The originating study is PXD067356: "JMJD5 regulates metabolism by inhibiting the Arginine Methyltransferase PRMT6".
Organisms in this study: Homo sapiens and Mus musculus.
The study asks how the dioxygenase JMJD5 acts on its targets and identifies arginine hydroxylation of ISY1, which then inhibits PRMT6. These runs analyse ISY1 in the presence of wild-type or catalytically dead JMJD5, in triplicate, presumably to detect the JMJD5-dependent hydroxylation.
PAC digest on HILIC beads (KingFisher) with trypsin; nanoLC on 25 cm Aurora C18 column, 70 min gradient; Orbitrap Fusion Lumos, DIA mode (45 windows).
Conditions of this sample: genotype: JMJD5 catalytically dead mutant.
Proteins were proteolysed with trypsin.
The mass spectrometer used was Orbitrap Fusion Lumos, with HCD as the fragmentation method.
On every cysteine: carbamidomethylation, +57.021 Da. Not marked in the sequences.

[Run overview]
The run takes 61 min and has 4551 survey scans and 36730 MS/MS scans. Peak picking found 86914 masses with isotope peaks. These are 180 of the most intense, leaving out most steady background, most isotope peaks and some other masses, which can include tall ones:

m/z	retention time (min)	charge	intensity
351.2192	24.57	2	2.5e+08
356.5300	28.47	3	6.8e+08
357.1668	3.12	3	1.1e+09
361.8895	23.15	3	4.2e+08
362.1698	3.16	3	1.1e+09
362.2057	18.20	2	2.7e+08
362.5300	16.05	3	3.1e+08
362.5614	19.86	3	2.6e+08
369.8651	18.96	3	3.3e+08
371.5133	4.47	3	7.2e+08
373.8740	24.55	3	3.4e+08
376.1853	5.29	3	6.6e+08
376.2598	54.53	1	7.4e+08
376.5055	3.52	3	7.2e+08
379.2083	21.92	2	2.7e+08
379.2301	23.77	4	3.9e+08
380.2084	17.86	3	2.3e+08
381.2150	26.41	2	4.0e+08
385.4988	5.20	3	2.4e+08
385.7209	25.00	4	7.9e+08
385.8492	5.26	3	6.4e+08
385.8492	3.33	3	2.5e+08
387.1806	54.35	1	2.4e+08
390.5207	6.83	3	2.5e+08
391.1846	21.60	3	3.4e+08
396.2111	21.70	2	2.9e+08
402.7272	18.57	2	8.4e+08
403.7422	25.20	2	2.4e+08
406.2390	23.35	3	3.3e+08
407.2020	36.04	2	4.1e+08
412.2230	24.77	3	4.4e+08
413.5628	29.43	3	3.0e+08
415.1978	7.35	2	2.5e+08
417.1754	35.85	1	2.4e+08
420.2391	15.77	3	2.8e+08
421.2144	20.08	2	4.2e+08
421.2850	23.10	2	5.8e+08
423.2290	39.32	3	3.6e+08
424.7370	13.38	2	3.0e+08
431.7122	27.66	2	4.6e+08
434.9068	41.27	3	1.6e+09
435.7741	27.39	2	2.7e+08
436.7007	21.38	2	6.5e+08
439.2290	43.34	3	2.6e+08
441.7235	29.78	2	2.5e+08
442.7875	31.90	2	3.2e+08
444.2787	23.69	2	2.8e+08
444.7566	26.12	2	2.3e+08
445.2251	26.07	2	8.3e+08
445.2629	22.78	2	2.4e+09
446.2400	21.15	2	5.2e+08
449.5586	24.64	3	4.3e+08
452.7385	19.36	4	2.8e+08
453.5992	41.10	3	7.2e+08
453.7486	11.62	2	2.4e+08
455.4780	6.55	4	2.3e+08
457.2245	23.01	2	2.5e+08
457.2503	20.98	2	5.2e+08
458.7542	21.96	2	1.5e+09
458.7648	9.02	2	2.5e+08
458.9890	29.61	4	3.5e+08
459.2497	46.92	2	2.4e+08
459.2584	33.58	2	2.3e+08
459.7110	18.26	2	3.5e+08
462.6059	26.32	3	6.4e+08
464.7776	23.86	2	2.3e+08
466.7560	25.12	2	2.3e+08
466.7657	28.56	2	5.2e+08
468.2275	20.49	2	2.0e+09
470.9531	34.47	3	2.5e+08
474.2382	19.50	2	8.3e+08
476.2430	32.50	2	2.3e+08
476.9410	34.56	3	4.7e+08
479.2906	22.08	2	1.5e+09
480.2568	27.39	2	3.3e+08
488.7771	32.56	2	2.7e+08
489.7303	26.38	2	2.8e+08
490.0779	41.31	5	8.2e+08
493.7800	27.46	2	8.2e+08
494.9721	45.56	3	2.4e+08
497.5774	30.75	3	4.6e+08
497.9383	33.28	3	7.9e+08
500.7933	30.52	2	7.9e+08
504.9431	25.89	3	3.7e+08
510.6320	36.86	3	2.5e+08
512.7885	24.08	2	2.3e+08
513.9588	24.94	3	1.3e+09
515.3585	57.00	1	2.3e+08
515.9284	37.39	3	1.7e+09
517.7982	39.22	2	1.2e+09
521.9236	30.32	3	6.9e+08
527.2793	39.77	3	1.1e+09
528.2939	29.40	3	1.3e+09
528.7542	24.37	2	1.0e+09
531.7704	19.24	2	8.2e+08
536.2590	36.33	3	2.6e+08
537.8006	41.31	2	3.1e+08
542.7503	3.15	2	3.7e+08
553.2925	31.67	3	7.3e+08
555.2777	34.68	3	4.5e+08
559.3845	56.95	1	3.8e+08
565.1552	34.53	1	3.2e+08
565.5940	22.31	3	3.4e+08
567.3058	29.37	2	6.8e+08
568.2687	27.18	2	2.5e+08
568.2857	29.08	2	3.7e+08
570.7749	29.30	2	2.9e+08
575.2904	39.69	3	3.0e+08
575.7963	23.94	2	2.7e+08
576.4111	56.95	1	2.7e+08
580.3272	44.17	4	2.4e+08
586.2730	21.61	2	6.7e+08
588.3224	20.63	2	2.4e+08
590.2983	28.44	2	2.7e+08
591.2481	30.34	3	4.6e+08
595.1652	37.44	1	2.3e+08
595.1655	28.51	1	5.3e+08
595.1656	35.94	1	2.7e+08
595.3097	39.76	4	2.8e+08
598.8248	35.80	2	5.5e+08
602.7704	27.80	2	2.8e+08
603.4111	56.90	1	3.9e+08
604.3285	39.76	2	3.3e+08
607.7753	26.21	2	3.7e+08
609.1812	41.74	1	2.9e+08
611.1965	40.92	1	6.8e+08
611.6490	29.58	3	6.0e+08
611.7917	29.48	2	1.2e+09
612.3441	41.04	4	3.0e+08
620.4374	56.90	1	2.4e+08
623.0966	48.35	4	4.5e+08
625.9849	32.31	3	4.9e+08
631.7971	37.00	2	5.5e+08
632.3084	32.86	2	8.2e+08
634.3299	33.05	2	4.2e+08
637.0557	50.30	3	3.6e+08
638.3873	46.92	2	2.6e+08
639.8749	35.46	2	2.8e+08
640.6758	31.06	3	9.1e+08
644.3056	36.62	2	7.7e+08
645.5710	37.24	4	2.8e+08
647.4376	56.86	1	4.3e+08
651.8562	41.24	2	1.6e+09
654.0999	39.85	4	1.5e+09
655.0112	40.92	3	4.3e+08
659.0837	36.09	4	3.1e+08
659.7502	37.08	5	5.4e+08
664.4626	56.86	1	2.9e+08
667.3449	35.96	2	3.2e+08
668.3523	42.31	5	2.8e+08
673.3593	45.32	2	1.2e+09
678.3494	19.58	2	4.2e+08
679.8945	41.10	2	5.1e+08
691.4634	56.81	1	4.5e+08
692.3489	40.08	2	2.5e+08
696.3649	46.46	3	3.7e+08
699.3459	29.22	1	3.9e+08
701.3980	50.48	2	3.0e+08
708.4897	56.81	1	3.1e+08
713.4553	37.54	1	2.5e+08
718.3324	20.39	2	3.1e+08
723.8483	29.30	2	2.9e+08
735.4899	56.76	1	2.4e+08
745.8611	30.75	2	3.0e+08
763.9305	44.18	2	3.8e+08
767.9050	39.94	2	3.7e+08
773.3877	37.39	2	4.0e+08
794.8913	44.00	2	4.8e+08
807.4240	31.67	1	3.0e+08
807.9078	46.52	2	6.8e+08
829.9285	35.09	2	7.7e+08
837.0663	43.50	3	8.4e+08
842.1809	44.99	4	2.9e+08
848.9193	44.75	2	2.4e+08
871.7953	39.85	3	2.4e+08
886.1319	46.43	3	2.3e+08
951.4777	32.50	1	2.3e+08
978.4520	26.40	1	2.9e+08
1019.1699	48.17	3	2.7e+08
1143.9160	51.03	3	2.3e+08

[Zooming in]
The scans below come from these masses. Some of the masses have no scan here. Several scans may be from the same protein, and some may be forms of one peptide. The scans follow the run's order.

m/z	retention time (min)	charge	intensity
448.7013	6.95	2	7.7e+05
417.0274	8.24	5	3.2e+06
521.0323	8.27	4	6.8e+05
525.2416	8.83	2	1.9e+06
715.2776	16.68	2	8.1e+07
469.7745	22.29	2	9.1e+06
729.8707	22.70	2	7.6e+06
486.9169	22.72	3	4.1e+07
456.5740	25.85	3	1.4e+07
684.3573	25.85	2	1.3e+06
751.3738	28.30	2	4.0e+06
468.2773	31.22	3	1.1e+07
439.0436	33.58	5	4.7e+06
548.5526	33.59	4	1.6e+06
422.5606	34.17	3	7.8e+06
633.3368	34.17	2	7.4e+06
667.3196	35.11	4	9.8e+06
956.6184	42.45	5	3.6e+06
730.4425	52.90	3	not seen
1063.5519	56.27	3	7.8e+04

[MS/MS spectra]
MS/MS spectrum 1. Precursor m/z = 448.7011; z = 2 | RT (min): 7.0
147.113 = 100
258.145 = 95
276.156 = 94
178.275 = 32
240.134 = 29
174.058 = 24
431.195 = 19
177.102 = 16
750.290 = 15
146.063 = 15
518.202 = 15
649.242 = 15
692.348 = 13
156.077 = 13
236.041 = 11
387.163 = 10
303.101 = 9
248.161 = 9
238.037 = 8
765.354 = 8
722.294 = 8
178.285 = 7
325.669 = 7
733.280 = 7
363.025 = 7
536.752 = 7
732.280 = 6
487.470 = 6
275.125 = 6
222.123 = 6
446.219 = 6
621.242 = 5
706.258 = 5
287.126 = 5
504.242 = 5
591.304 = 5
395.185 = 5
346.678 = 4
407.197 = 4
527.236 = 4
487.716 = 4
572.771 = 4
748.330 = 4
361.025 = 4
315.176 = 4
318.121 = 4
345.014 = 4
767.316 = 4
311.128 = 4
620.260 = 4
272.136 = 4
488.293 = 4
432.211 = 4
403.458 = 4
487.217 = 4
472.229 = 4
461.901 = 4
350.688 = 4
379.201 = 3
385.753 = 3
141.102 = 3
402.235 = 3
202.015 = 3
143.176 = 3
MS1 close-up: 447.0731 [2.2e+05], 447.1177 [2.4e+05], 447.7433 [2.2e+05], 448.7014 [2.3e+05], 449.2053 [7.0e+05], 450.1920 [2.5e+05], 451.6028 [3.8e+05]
Candidates, best first:
  MDRDMTK: 0.95
Source protein: Probable E3 ubiquitin-protein ligase HECTD4 (HECTD4, Q9Y4D8)
Fragment assignments: 147.113 y1+, 248.161 y2+, 379.201 y3+, 325.669 y5++, 765.354 y6+, 518.202 b4+, 649.242 b5+, 750.290 b6+, 748.330 y6-NH3+, 732.280 b6-H2O+, 722.294 a6+, 387.163 internal DRD

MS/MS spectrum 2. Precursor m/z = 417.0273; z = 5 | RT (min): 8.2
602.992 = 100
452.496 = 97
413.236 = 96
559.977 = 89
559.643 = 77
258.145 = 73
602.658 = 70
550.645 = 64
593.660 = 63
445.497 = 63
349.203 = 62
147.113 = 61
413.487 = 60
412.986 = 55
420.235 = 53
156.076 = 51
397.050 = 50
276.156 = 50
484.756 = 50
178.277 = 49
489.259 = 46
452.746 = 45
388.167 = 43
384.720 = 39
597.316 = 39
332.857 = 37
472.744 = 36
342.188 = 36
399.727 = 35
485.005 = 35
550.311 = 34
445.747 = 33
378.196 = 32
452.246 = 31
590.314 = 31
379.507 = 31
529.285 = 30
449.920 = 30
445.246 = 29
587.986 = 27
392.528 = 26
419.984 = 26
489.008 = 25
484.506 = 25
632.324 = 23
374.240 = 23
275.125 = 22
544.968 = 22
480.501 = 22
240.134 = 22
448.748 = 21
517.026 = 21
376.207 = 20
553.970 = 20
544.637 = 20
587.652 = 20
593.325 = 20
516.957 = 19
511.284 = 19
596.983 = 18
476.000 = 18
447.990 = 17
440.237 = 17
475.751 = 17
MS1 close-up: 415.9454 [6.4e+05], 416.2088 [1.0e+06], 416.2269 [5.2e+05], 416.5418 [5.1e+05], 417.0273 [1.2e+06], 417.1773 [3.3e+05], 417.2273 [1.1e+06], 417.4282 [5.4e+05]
Candidates, best first:
  RRGRNQQQIARPSQEEK: 0.99
Source protein: Nuclear receptor corepressor 1 (Ncor1, E9Q8K6, Mus musculus)
Fragment assignments: 147.113 y1+, 276.156 y2+, 472.744 y8++, 529.285 y9++, 384.720 b6++, 448.748 b7++, 342.188 b8+++, 516.957 b13+++, 559.643 b14+++, 602.658 b15+++, 258.145 y2-H2O+, 376.207 b6-NH3++, 440.237 b7-NH3++, 559.977 b14+++ isotope, 602.992 b15+++ isotope

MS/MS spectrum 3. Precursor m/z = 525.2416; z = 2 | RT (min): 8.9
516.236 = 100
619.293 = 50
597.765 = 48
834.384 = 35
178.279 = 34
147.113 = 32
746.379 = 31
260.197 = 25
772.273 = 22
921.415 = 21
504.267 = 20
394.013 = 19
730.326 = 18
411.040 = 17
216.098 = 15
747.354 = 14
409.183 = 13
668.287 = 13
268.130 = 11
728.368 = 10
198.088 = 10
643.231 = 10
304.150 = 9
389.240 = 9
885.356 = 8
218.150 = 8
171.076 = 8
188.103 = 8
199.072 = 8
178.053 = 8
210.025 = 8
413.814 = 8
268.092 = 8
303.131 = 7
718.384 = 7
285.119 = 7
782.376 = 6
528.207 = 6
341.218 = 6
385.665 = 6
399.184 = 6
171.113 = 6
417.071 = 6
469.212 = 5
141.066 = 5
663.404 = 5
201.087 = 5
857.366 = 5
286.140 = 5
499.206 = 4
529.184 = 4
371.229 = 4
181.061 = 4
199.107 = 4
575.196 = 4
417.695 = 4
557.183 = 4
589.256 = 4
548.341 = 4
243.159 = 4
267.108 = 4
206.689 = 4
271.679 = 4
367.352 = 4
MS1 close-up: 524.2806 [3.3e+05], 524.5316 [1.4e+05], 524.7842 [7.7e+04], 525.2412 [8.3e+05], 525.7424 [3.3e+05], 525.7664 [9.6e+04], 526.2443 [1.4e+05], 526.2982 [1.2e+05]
Candidates, best first:
  QSSQDN[+0.9840]ELK: 0.99
Source protein: Peptidyl-prolyl cis-trans isomerase G (PPIG, Q13427)
Fragment assignments: 147.113 y1+, 260.197 y2+, 389.240 y3+, 504.267 y4+, 619.293 y5+, 747.354 y6+, 834.384 y7+, 417.695 y7++, 921.415 y8+, 216.098 b2+, 303.131 b3+, 371.229 y3-H2O+, 730.326 y6-NH3+, 409.183 y7-NH3++, 198.088 b2-H2O+, 199.072 b2-NH3+, 285.119 b3-H2O+, 528.207 b5-H2O+, 529.184 b5-NH3+, 643.231 b6-H2O+, 772.273 b7-H2O+, 885.356 b8-H2O+, 188.103 a2+, 516.236 p-H2O++

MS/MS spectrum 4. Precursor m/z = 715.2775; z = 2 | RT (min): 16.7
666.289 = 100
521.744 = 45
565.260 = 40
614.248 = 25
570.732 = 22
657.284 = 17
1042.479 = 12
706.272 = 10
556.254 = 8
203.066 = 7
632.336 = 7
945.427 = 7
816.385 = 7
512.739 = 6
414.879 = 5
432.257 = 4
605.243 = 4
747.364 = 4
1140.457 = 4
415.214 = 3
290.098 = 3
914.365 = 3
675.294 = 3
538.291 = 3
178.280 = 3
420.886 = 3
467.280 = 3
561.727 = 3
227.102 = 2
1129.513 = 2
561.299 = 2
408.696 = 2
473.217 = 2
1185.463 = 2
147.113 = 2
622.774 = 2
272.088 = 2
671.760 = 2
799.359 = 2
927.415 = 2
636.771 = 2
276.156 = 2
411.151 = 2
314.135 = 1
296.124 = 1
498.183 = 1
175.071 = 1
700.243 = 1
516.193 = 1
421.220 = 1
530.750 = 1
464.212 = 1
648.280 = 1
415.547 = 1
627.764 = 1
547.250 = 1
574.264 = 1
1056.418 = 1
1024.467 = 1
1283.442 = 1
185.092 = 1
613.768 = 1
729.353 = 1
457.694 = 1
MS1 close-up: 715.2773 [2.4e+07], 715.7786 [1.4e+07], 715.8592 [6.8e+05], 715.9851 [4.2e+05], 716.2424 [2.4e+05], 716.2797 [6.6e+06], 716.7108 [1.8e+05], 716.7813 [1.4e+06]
Candidates, best first: unassigned

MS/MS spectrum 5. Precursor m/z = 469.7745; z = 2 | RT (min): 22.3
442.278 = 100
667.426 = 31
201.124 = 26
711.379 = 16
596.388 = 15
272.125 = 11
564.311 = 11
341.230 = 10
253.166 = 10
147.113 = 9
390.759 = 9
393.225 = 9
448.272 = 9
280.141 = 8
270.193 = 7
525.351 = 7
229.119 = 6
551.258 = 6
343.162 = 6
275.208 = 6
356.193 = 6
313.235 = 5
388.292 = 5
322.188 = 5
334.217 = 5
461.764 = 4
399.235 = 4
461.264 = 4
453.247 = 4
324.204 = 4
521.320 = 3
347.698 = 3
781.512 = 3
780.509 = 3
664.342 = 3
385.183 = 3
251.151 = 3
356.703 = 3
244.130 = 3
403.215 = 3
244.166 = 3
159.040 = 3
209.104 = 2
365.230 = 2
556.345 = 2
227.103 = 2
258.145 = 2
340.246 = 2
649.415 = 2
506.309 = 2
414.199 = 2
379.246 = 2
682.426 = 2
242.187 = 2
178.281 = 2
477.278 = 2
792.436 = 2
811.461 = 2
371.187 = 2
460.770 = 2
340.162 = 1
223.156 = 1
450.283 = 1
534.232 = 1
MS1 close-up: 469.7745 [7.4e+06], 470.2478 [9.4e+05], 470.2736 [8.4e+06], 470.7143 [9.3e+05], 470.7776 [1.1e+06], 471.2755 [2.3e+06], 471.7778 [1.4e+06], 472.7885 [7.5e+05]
Candidates, best first:
  [+43.0058]-DIAAHIKK: 0.85
Source protein: Dynein light chain 1, cytoplasmic (DYNLL1, P63167)
Fragment assignments: 147.113 y1+, 275.208 y2+, 388.292 y3+, 525.351 y4+, 596.388 y5+, 667.426 y6+, 334.217 y6++, 780.509 y7+, 390.759 y7++, 159.040 b1+, 272.125 b2+, 343.162 b3+, 414.199 b4+, 551.258 b5+, 664.342 b6+, 792.436 b7+, 244.130 a2+, 460.770 p-H2O++, 461.264 p-NH3++, 280.141 internal AAH, 322.188 internal AHI, 379.246 internal HIK, 393.225 internal IAAH, 450.283 internal AHIK, 461.764 p-NH3++ isotope, 781.512 y7+ isotope

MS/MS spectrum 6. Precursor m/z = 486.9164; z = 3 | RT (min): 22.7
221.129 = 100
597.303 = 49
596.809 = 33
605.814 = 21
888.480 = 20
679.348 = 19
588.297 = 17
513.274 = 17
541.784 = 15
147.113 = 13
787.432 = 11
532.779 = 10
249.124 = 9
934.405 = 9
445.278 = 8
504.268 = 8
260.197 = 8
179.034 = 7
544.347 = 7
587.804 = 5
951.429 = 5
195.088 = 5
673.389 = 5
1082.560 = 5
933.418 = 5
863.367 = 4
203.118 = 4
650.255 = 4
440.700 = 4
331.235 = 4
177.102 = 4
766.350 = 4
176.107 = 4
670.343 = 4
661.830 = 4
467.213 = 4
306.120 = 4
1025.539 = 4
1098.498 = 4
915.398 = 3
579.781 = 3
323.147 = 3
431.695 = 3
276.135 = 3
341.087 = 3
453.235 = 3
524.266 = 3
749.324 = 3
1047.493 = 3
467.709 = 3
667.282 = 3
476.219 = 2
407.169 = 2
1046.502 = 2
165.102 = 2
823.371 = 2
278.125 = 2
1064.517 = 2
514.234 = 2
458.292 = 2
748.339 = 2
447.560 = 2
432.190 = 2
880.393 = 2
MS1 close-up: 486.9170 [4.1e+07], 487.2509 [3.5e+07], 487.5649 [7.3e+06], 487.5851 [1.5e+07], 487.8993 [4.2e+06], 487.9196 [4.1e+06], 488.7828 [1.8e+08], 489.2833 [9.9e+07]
Candidates, best first:
  TFQGHTNEVNAIK: 0.99
Source protein: F-box-like/WD repeat-containing protein TBL1XR1 (TBL1XR1, Q9BZK7) (or a close relative)
Fragment assignments: 147.113 y1+, 260.197 y2+, 331.235 y3+, 445.278 y4+, 544.347 y5+, 673.389 y6+, 787.432 y7+, 888.480 y8+, 1025.539 y9+, 513.274 y9++, 1082.560 y10+, 541.784 y10++, 605.814 y11++, 679.348 y12++, 453.235 y12+++, 249.124 b2+, 915.398 b8+, 504.268 y9-H2O++, 532.779 y10-H2O++, 596.809 y11-H2O++, 597.303 y11-NH3++, 670.343 y12-H2O++, 221.129 a2+, 195.088 internal GH, 276.135 internal FQ, 323.147 internal QGH

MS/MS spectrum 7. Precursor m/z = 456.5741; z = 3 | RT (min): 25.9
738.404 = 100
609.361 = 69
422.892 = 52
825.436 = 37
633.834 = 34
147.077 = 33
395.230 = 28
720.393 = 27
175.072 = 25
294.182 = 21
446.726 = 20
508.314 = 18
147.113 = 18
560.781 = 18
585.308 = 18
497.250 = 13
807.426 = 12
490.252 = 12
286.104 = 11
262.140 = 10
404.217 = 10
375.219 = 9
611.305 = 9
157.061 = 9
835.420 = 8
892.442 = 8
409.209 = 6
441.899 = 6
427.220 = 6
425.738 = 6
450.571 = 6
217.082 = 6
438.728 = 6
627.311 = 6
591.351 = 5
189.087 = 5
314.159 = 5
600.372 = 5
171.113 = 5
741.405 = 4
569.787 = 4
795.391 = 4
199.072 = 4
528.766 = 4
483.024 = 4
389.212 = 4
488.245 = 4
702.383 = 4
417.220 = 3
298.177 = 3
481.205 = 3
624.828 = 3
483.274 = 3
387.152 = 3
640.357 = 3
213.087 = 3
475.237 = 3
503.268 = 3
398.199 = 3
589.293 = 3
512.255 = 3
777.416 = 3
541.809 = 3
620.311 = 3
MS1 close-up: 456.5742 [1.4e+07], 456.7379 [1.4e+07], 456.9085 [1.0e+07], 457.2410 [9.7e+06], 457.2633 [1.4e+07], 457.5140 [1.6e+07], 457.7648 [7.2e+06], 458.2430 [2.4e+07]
Candidates, best first:
  TPIRSWHDIDK: 0.99
Source protein: Protein transport protein Sec23A (SEC23A, Q15436)
Fragment assignments: 147.113 y1+, 262.140 y2+, 490.252 y4+, 627.311 y5+, 314.159 y5++, 528.766 y8++, 585.308 y9++, 633.834 y10++, 422.892 y10+++, 741.405 b6+, 497.250 b8++, 611.305 b10++, 624.828 y10-H2O++, 294.182 b3-H2O+, 488.245 b8-H2O++, 171.113 a2+, 450.571 p-H2O+++, 481.205 internal HDID, 640.357 internal PIRSW, 777.416 internal PIRSWH
Apparently also in the isolation window: SSETLTFK (2+, m/z 456.74): 175.072 b2+, 395.230 y3+, 508.314 y4+, 609.361 y5+, 738.404 y6+, 825.436 y7+

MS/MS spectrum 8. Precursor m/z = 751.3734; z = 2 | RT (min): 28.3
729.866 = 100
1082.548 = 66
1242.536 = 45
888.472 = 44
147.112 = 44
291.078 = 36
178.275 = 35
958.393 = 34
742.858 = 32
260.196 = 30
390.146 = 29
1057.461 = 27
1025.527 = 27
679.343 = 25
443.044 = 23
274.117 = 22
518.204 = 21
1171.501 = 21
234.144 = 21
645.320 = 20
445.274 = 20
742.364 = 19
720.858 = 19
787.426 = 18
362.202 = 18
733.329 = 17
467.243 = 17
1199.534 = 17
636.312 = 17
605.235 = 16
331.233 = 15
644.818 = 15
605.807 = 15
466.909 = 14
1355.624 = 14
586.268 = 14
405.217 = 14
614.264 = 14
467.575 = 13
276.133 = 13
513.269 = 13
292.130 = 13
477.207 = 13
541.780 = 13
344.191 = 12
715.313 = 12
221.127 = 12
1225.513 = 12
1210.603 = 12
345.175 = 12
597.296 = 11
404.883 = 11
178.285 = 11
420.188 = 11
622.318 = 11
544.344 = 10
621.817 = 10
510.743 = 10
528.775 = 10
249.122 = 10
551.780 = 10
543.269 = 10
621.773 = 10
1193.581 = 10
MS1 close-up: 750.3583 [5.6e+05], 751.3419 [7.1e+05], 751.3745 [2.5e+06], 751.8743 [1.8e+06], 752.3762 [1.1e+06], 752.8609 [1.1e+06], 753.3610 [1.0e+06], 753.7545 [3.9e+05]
Relative to scan 6, the neutral mass is about 43.00 Da heavier. Shared peaks include scan 6's y7+, y8+, y9+, y9++, y10+, y10++, y11++ and y12++. Moved by the same mass: scan 6's b2+ to 292.130, b8+ to 958.393.
Candidates, best first:
  [+43.0058]-TFQGHTNEVNAIK: 0.85
Source protein: F-box-like/WD repeat-containing protein TBL1XR1 (TBL1XR1, Q9BZK7) (or a close relative)
Fragment assignments: 147.112 y1+, 260.196 y2+, 331.233 y3+, 445.274 y4+, 544.344 y5+, 787.426 y7+, 888.472 y8+, 1025.527 y9+, 513.269 y9++, 1082.548 y10+, 541.780 y10++, 1210.603 y11+, 605.807 y11++, 679.343 y12++, 292.130 b2+, 420.188 b3+, 477.207 b4+, 614.264 b5+, 715.313 b6+, 958.393 b8+, 1057.461 b9+, 1171.501 b10+, 1242.536 b11+, 621.773 b11++, 1355.624 b12+, 1193.581 y11-NH3+, 597.296 y11-NH3++, 274.117 b2-H2O+, 1225.513 b11-NH3+, 586.268 a5+, 742.364 p-H2O++, 742.858 p-NH3++, 276.133 internal FQ

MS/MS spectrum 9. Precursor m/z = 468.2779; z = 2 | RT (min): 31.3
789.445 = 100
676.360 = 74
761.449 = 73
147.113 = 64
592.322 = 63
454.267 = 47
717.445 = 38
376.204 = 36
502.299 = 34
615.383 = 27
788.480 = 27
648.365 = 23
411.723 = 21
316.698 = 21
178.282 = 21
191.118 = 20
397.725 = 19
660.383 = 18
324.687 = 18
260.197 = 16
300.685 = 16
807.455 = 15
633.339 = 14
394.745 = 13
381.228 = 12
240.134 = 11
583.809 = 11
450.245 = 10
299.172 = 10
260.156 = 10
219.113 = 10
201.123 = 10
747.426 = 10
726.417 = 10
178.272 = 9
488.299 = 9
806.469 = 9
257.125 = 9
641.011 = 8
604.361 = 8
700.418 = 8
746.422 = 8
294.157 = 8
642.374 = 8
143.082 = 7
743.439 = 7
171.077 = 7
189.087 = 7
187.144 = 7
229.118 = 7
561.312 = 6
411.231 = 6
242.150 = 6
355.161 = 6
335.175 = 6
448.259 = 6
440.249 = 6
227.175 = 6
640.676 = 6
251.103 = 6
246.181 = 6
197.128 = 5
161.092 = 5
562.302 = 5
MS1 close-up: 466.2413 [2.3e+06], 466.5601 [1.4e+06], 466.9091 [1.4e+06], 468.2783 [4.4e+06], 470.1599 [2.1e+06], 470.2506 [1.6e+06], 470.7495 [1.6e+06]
Candidates, best first:
  FAIRGMLK: 0.99
Source protein: Probable E3 ubiquitin-protein ligase HECTD4 (HECTD4, Q9Y4D8)
Fragment assignments: 147.113 y1+, 260.197 y2+, 448.259 y4+, 604.361 y5+, 717.445 y6+, 788.480 y7+, 394.745 y7++, 219.113 b2+, 488.299 b4+, 676.360 b6+, 789.445 b7+, 700.418 y6-NH3+, 191.118 a2+, 648.365 a6+, 761.449 a7+
Apparently also in the isolation window: VGHVGPLQIGQAVK (3+, m/z 468.28): 246.181 y2+, 294.157 b3+, 450.245 b5+, 502.299 y5+, 615.383 y6+, 660.383 b7+, 743.439 y7+

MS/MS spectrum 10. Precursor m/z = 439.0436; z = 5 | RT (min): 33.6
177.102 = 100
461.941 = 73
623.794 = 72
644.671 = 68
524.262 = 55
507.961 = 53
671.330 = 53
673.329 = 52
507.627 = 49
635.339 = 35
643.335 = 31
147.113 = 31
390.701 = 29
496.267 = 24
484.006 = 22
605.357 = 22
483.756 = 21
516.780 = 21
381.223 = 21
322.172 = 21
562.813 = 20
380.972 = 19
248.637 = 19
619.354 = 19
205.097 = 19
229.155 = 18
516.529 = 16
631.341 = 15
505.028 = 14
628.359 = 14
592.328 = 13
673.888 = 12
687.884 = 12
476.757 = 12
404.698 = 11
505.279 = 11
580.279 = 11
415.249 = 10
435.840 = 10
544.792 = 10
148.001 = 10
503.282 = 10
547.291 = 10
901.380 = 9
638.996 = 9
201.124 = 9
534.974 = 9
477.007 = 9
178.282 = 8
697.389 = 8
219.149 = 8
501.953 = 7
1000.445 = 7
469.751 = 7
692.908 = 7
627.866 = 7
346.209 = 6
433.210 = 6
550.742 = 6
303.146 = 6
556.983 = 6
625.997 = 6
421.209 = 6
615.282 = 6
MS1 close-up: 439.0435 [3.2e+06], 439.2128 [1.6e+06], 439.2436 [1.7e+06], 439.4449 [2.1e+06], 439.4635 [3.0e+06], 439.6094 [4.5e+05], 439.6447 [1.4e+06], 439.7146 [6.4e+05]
Candidates, best first:
  YRGFFHGVREIVREQGLK: 0.90
Source protein: Tricarboxylate transport protein, mitochondrial (SLC25A1, P53007)
Fragment assignments: 147.113 y1+, 415.249 y7++, 461.941 y12+++, 507.627 y13+++, 524.262 b4+, 671.330 b5+, 404.698 b6++, 433.210 b7++, 644.671 b16+++, 605.357 y10-H2O++, 303.146 b2-NH3+, 496.267 a4+, 643.335 a5+, 507.961 y13+++ isotope

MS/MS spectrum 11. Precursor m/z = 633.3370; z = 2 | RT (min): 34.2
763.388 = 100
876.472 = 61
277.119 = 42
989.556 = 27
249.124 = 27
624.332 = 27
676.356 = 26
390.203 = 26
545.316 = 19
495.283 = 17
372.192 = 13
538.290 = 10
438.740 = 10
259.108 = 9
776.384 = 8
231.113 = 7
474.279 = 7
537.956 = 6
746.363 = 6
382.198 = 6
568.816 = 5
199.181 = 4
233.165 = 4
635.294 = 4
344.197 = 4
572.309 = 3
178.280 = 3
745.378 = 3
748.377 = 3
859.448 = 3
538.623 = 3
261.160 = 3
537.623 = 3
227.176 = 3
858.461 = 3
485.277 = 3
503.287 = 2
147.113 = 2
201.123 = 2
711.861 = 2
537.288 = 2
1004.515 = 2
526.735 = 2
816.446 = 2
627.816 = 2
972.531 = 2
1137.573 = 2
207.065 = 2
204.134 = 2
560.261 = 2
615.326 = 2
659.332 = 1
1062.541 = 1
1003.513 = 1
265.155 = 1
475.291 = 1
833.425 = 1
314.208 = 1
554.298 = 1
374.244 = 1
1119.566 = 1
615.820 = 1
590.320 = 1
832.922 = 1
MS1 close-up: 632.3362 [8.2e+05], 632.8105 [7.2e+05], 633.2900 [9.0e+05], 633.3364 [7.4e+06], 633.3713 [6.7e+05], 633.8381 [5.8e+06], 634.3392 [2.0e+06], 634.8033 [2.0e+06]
Candidates, best first:
  EFLLSMANRGK: 0.99
Source protein: Peptidyl-prolyl cis-trans isomerase G (PPIG, Q13427)
Fragment assignments: 147.113 y1+, 204.134 y2+, 474.279 y4+, 545.316 y5+, 676.356 y6+, 763.388 y7+, 382.198 y7++, 876.472 y8+, 438.740 y8++, 989.556 y9+, 495.283 y9++, 568.816 y10++, 277.119 b2+, 390.203 b3+, 503.287 b4+, 590.320 b5+, 1062.541 b9+, 1119.566 b10+, 659.332 y6-NH3+, 745.378 y7-H2O+, 746.363 y7-NH3+, 858.461 y8-H2O+, 859.448 y8-NH3+, 972.531 y9-NH3+, 259.108 b2-H2O+, 372.192 b3-H2O+, 485.277 b4-H2O+, 572.309 b5-H2O+, 249.124 a2+, 475.291 a4+, 624.332 p-H2O++, 199.181 internal LL-CO, 201.123 internal LS, 227.176 internal LL, 233.165 internal FL-CO, 261.160 internal FL, 314.208 internal LLS, 374.244 internal FLL

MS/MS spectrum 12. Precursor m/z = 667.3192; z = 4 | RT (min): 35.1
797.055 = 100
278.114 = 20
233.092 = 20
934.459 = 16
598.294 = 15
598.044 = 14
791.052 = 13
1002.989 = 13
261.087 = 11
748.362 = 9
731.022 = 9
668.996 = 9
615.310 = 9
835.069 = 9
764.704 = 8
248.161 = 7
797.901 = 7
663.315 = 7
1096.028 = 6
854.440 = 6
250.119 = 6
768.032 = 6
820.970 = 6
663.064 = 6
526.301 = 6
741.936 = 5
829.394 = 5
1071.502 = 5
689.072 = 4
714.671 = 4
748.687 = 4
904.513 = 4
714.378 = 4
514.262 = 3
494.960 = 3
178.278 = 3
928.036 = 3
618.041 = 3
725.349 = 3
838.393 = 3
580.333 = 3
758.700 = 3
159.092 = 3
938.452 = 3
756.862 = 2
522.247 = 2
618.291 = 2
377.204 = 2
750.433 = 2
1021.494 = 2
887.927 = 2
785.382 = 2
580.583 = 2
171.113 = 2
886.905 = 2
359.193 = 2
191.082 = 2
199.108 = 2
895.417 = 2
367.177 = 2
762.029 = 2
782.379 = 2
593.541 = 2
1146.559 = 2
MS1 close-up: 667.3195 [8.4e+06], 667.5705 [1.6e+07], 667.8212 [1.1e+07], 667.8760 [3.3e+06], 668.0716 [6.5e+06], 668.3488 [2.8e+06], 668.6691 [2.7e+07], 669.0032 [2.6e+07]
Candidates, best first:
  YNPTWHCIVGRNFGSYVTHETK: 0.99
Source protein: Dynein light chain 1, cytoplasmic (DYNLL1, P63167) (or a close relative)
Fragment assignments: 248.161 y2+, 377.204 y3+, 514.262 y4+, 615.310 y5+, 714.378 y6+, 1021.494 y9+, 748.362 y13++, 797.901 y14++, 854.440 y15++, 934.459 y16++, 1002.989 y17++, 668.996 y17+++, 1096.028 y18++, 731.022 y18+++, 1146.559 y19++, 764.704 y19+++, 797.055 y20+++, 598.044 y20++++, 835.069 y21+++, 278.114 b2+, 895.417 b15++, 359.193 y3-H2O+, 261.087 b2-NH3+, 886.905 b15-NH3++, 250.119 a2+, 663.064 p-NH3++++, 171.113 internal PT-CO, 199.108 internal PT, 522.247 internal PTWH, 159.092 Imm-W, 598.294 y20++++ isotope, 663.315 p-NH3++++ isotope

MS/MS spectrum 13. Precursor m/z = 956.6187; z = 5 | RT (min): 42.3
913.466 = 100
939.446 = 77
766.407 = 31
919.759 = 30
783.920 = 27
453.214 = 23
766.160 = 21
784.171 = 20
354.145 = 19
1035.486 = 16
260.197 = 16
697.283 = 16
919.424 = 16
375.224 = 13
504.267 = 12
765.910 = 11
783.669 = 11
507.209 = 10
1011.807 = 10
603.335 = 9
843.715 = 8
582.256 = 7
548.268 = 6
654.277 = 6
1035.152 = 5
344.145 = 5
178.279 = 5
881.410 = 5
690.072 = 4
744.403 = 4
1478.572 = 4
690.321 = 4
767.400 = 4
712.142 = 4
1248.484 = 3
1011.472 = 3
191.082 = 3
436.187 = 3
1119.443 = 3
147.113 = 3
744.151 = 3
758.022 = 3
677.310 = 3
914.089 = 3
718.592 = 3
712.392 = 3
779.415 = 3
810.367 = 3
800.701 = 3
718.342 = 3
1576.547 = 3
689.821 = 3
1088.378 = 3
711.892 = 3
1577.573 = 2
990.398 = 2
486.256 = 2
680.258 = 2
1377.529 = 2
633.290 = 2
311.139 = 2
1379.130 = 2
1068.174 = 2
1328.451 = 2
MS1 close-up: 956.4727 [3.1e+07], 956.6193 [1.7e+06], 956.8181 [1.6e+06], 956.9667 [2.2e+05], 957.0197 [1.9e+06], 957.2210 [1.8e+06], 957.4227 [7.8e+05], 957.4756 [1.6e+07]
Candidates, best first: no confident match

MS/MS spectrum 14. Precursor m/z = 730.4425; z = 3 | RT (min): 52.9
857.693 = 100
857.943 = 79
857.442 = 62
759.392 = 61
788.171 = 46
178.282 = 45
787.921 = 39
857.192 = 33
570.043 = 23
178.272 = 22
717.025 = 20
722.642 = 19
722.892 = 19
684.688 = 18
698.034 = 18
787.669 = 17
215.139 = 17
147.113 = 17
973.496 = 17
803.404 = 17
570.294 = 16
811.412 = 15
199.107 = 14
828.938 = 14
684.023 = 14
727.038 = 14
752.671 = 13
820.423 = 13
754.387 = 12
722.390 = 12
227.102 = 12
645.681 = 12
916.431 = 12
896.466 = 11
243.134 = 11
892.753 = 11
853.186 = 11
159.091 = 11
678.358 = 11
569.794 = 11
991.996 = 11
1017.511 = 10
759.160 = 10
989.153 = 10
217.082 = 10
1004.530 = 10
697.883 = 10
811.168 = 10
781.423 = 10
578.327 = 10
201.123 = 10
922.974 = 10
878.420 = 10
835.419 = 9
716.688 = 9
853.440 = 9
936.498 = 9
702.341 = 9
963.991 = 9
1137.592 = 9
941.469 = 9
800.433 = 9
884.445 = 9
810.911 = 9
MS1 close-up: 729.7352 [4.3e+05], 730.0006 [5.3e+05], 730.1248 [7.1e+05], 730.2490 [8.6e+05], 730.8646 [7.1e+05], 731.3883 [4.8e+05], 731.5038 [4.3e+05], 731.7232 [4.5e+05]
Candidates, best first: unidentified

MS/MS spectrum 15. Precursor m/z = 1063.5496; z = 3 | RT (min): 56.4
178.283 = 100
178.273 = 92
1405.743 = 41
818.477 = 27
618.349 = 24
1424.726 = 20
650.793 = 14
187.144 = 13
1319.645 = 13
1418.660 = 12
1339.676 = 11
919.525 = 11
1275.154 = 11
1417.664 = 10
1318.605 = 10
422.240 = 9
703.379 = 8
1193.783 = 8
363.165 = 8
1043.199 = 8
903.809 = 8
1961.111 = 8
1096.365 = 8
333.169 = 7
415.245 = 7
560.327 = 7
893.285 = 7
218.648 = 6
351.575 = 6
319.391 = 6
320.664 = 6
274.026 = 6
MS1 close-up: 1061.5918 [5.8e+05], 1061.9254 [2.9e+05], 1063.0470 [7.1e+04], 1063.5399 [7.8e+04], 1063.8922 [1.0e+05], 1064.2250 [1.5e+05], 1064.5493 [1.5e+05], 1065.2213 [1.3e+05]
Candidates, best first: no confident match

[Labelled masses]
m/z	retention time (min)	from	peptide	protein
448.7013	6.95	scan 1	MDRDMTK	HECTD4
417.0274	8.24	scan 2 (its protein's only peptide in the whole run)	RRGRNQQQIARPSQEEK	Ncor1 (rests on one peptide)
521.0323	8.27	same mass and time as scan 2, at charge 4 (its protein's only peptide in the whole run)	RRGRNQQQIARPSQEEK	Ncor1 (rests on one peptide)
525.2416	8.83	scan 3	QSSQDN[+0.9840]ELK	PPIG
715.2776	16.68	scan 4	unassigned	-
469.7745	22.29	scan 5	[+43.0058]-DIAAHIKK	DYNLL1
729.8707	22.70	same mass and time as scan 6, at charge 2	TFQGHTNEVNAIK	TBL1XR1 (or a close relative)
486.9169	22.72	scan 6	TFQGHTNEVNAIK	TBL1XR1 (or a close relative)
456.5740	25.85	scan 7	TPIRSWHDIDK	SEC23A
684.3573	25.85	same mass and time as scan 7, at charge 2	TPIRSWHDIDK	SEC23A
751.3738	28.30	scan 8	[+43.0058]-TFQGHTNEVNAIK	TBL1XR1 (or a close relative)
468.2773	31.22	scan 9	FAIRGMLK	HECTD4
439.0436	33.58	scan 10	YRGFFHGVREIVREQGLK	SLC25A1
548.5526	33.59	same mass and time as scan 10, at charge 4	YRGFFHGVREIVREQGLK	SLC25A1
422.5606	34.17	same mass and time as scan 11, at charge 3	EFLLSMANRGK	PPIG
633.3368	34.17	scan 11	EFLLSMANRGK	PPIG
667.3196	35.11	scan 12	YNPTWHCIVGRNFGSYVTHETK	DYNLL1 (or a close relative)
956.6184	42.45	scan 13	unassigned	-
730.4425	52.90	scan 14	unassigned	-
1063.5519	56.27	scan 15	unassigned	-

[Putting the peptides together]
- Scans 1 and 9: 2 peptides of Probable E3 ubiquitin-protein ligase HECTD4 (HECTD4, Q9Y4D8). These scans cover residues 1571-1577 and 2360-2367 of its 3996 residues.
- Scans 3 and 11: 2 peptides of Peptidyl-prolyl cis-trans isomerase G (PPIG, Q13427). These scans cover residues 107-117 and 694-702 of its 754 residues.
- Scans 5 and 12: 2 peptides of Dynein light chain 1, cytoplasmic (DYNLL1, P63167). These scans cover residues 37-44 and 50-71 of its 89 residues. 1 of the peptides could also come from a close relative.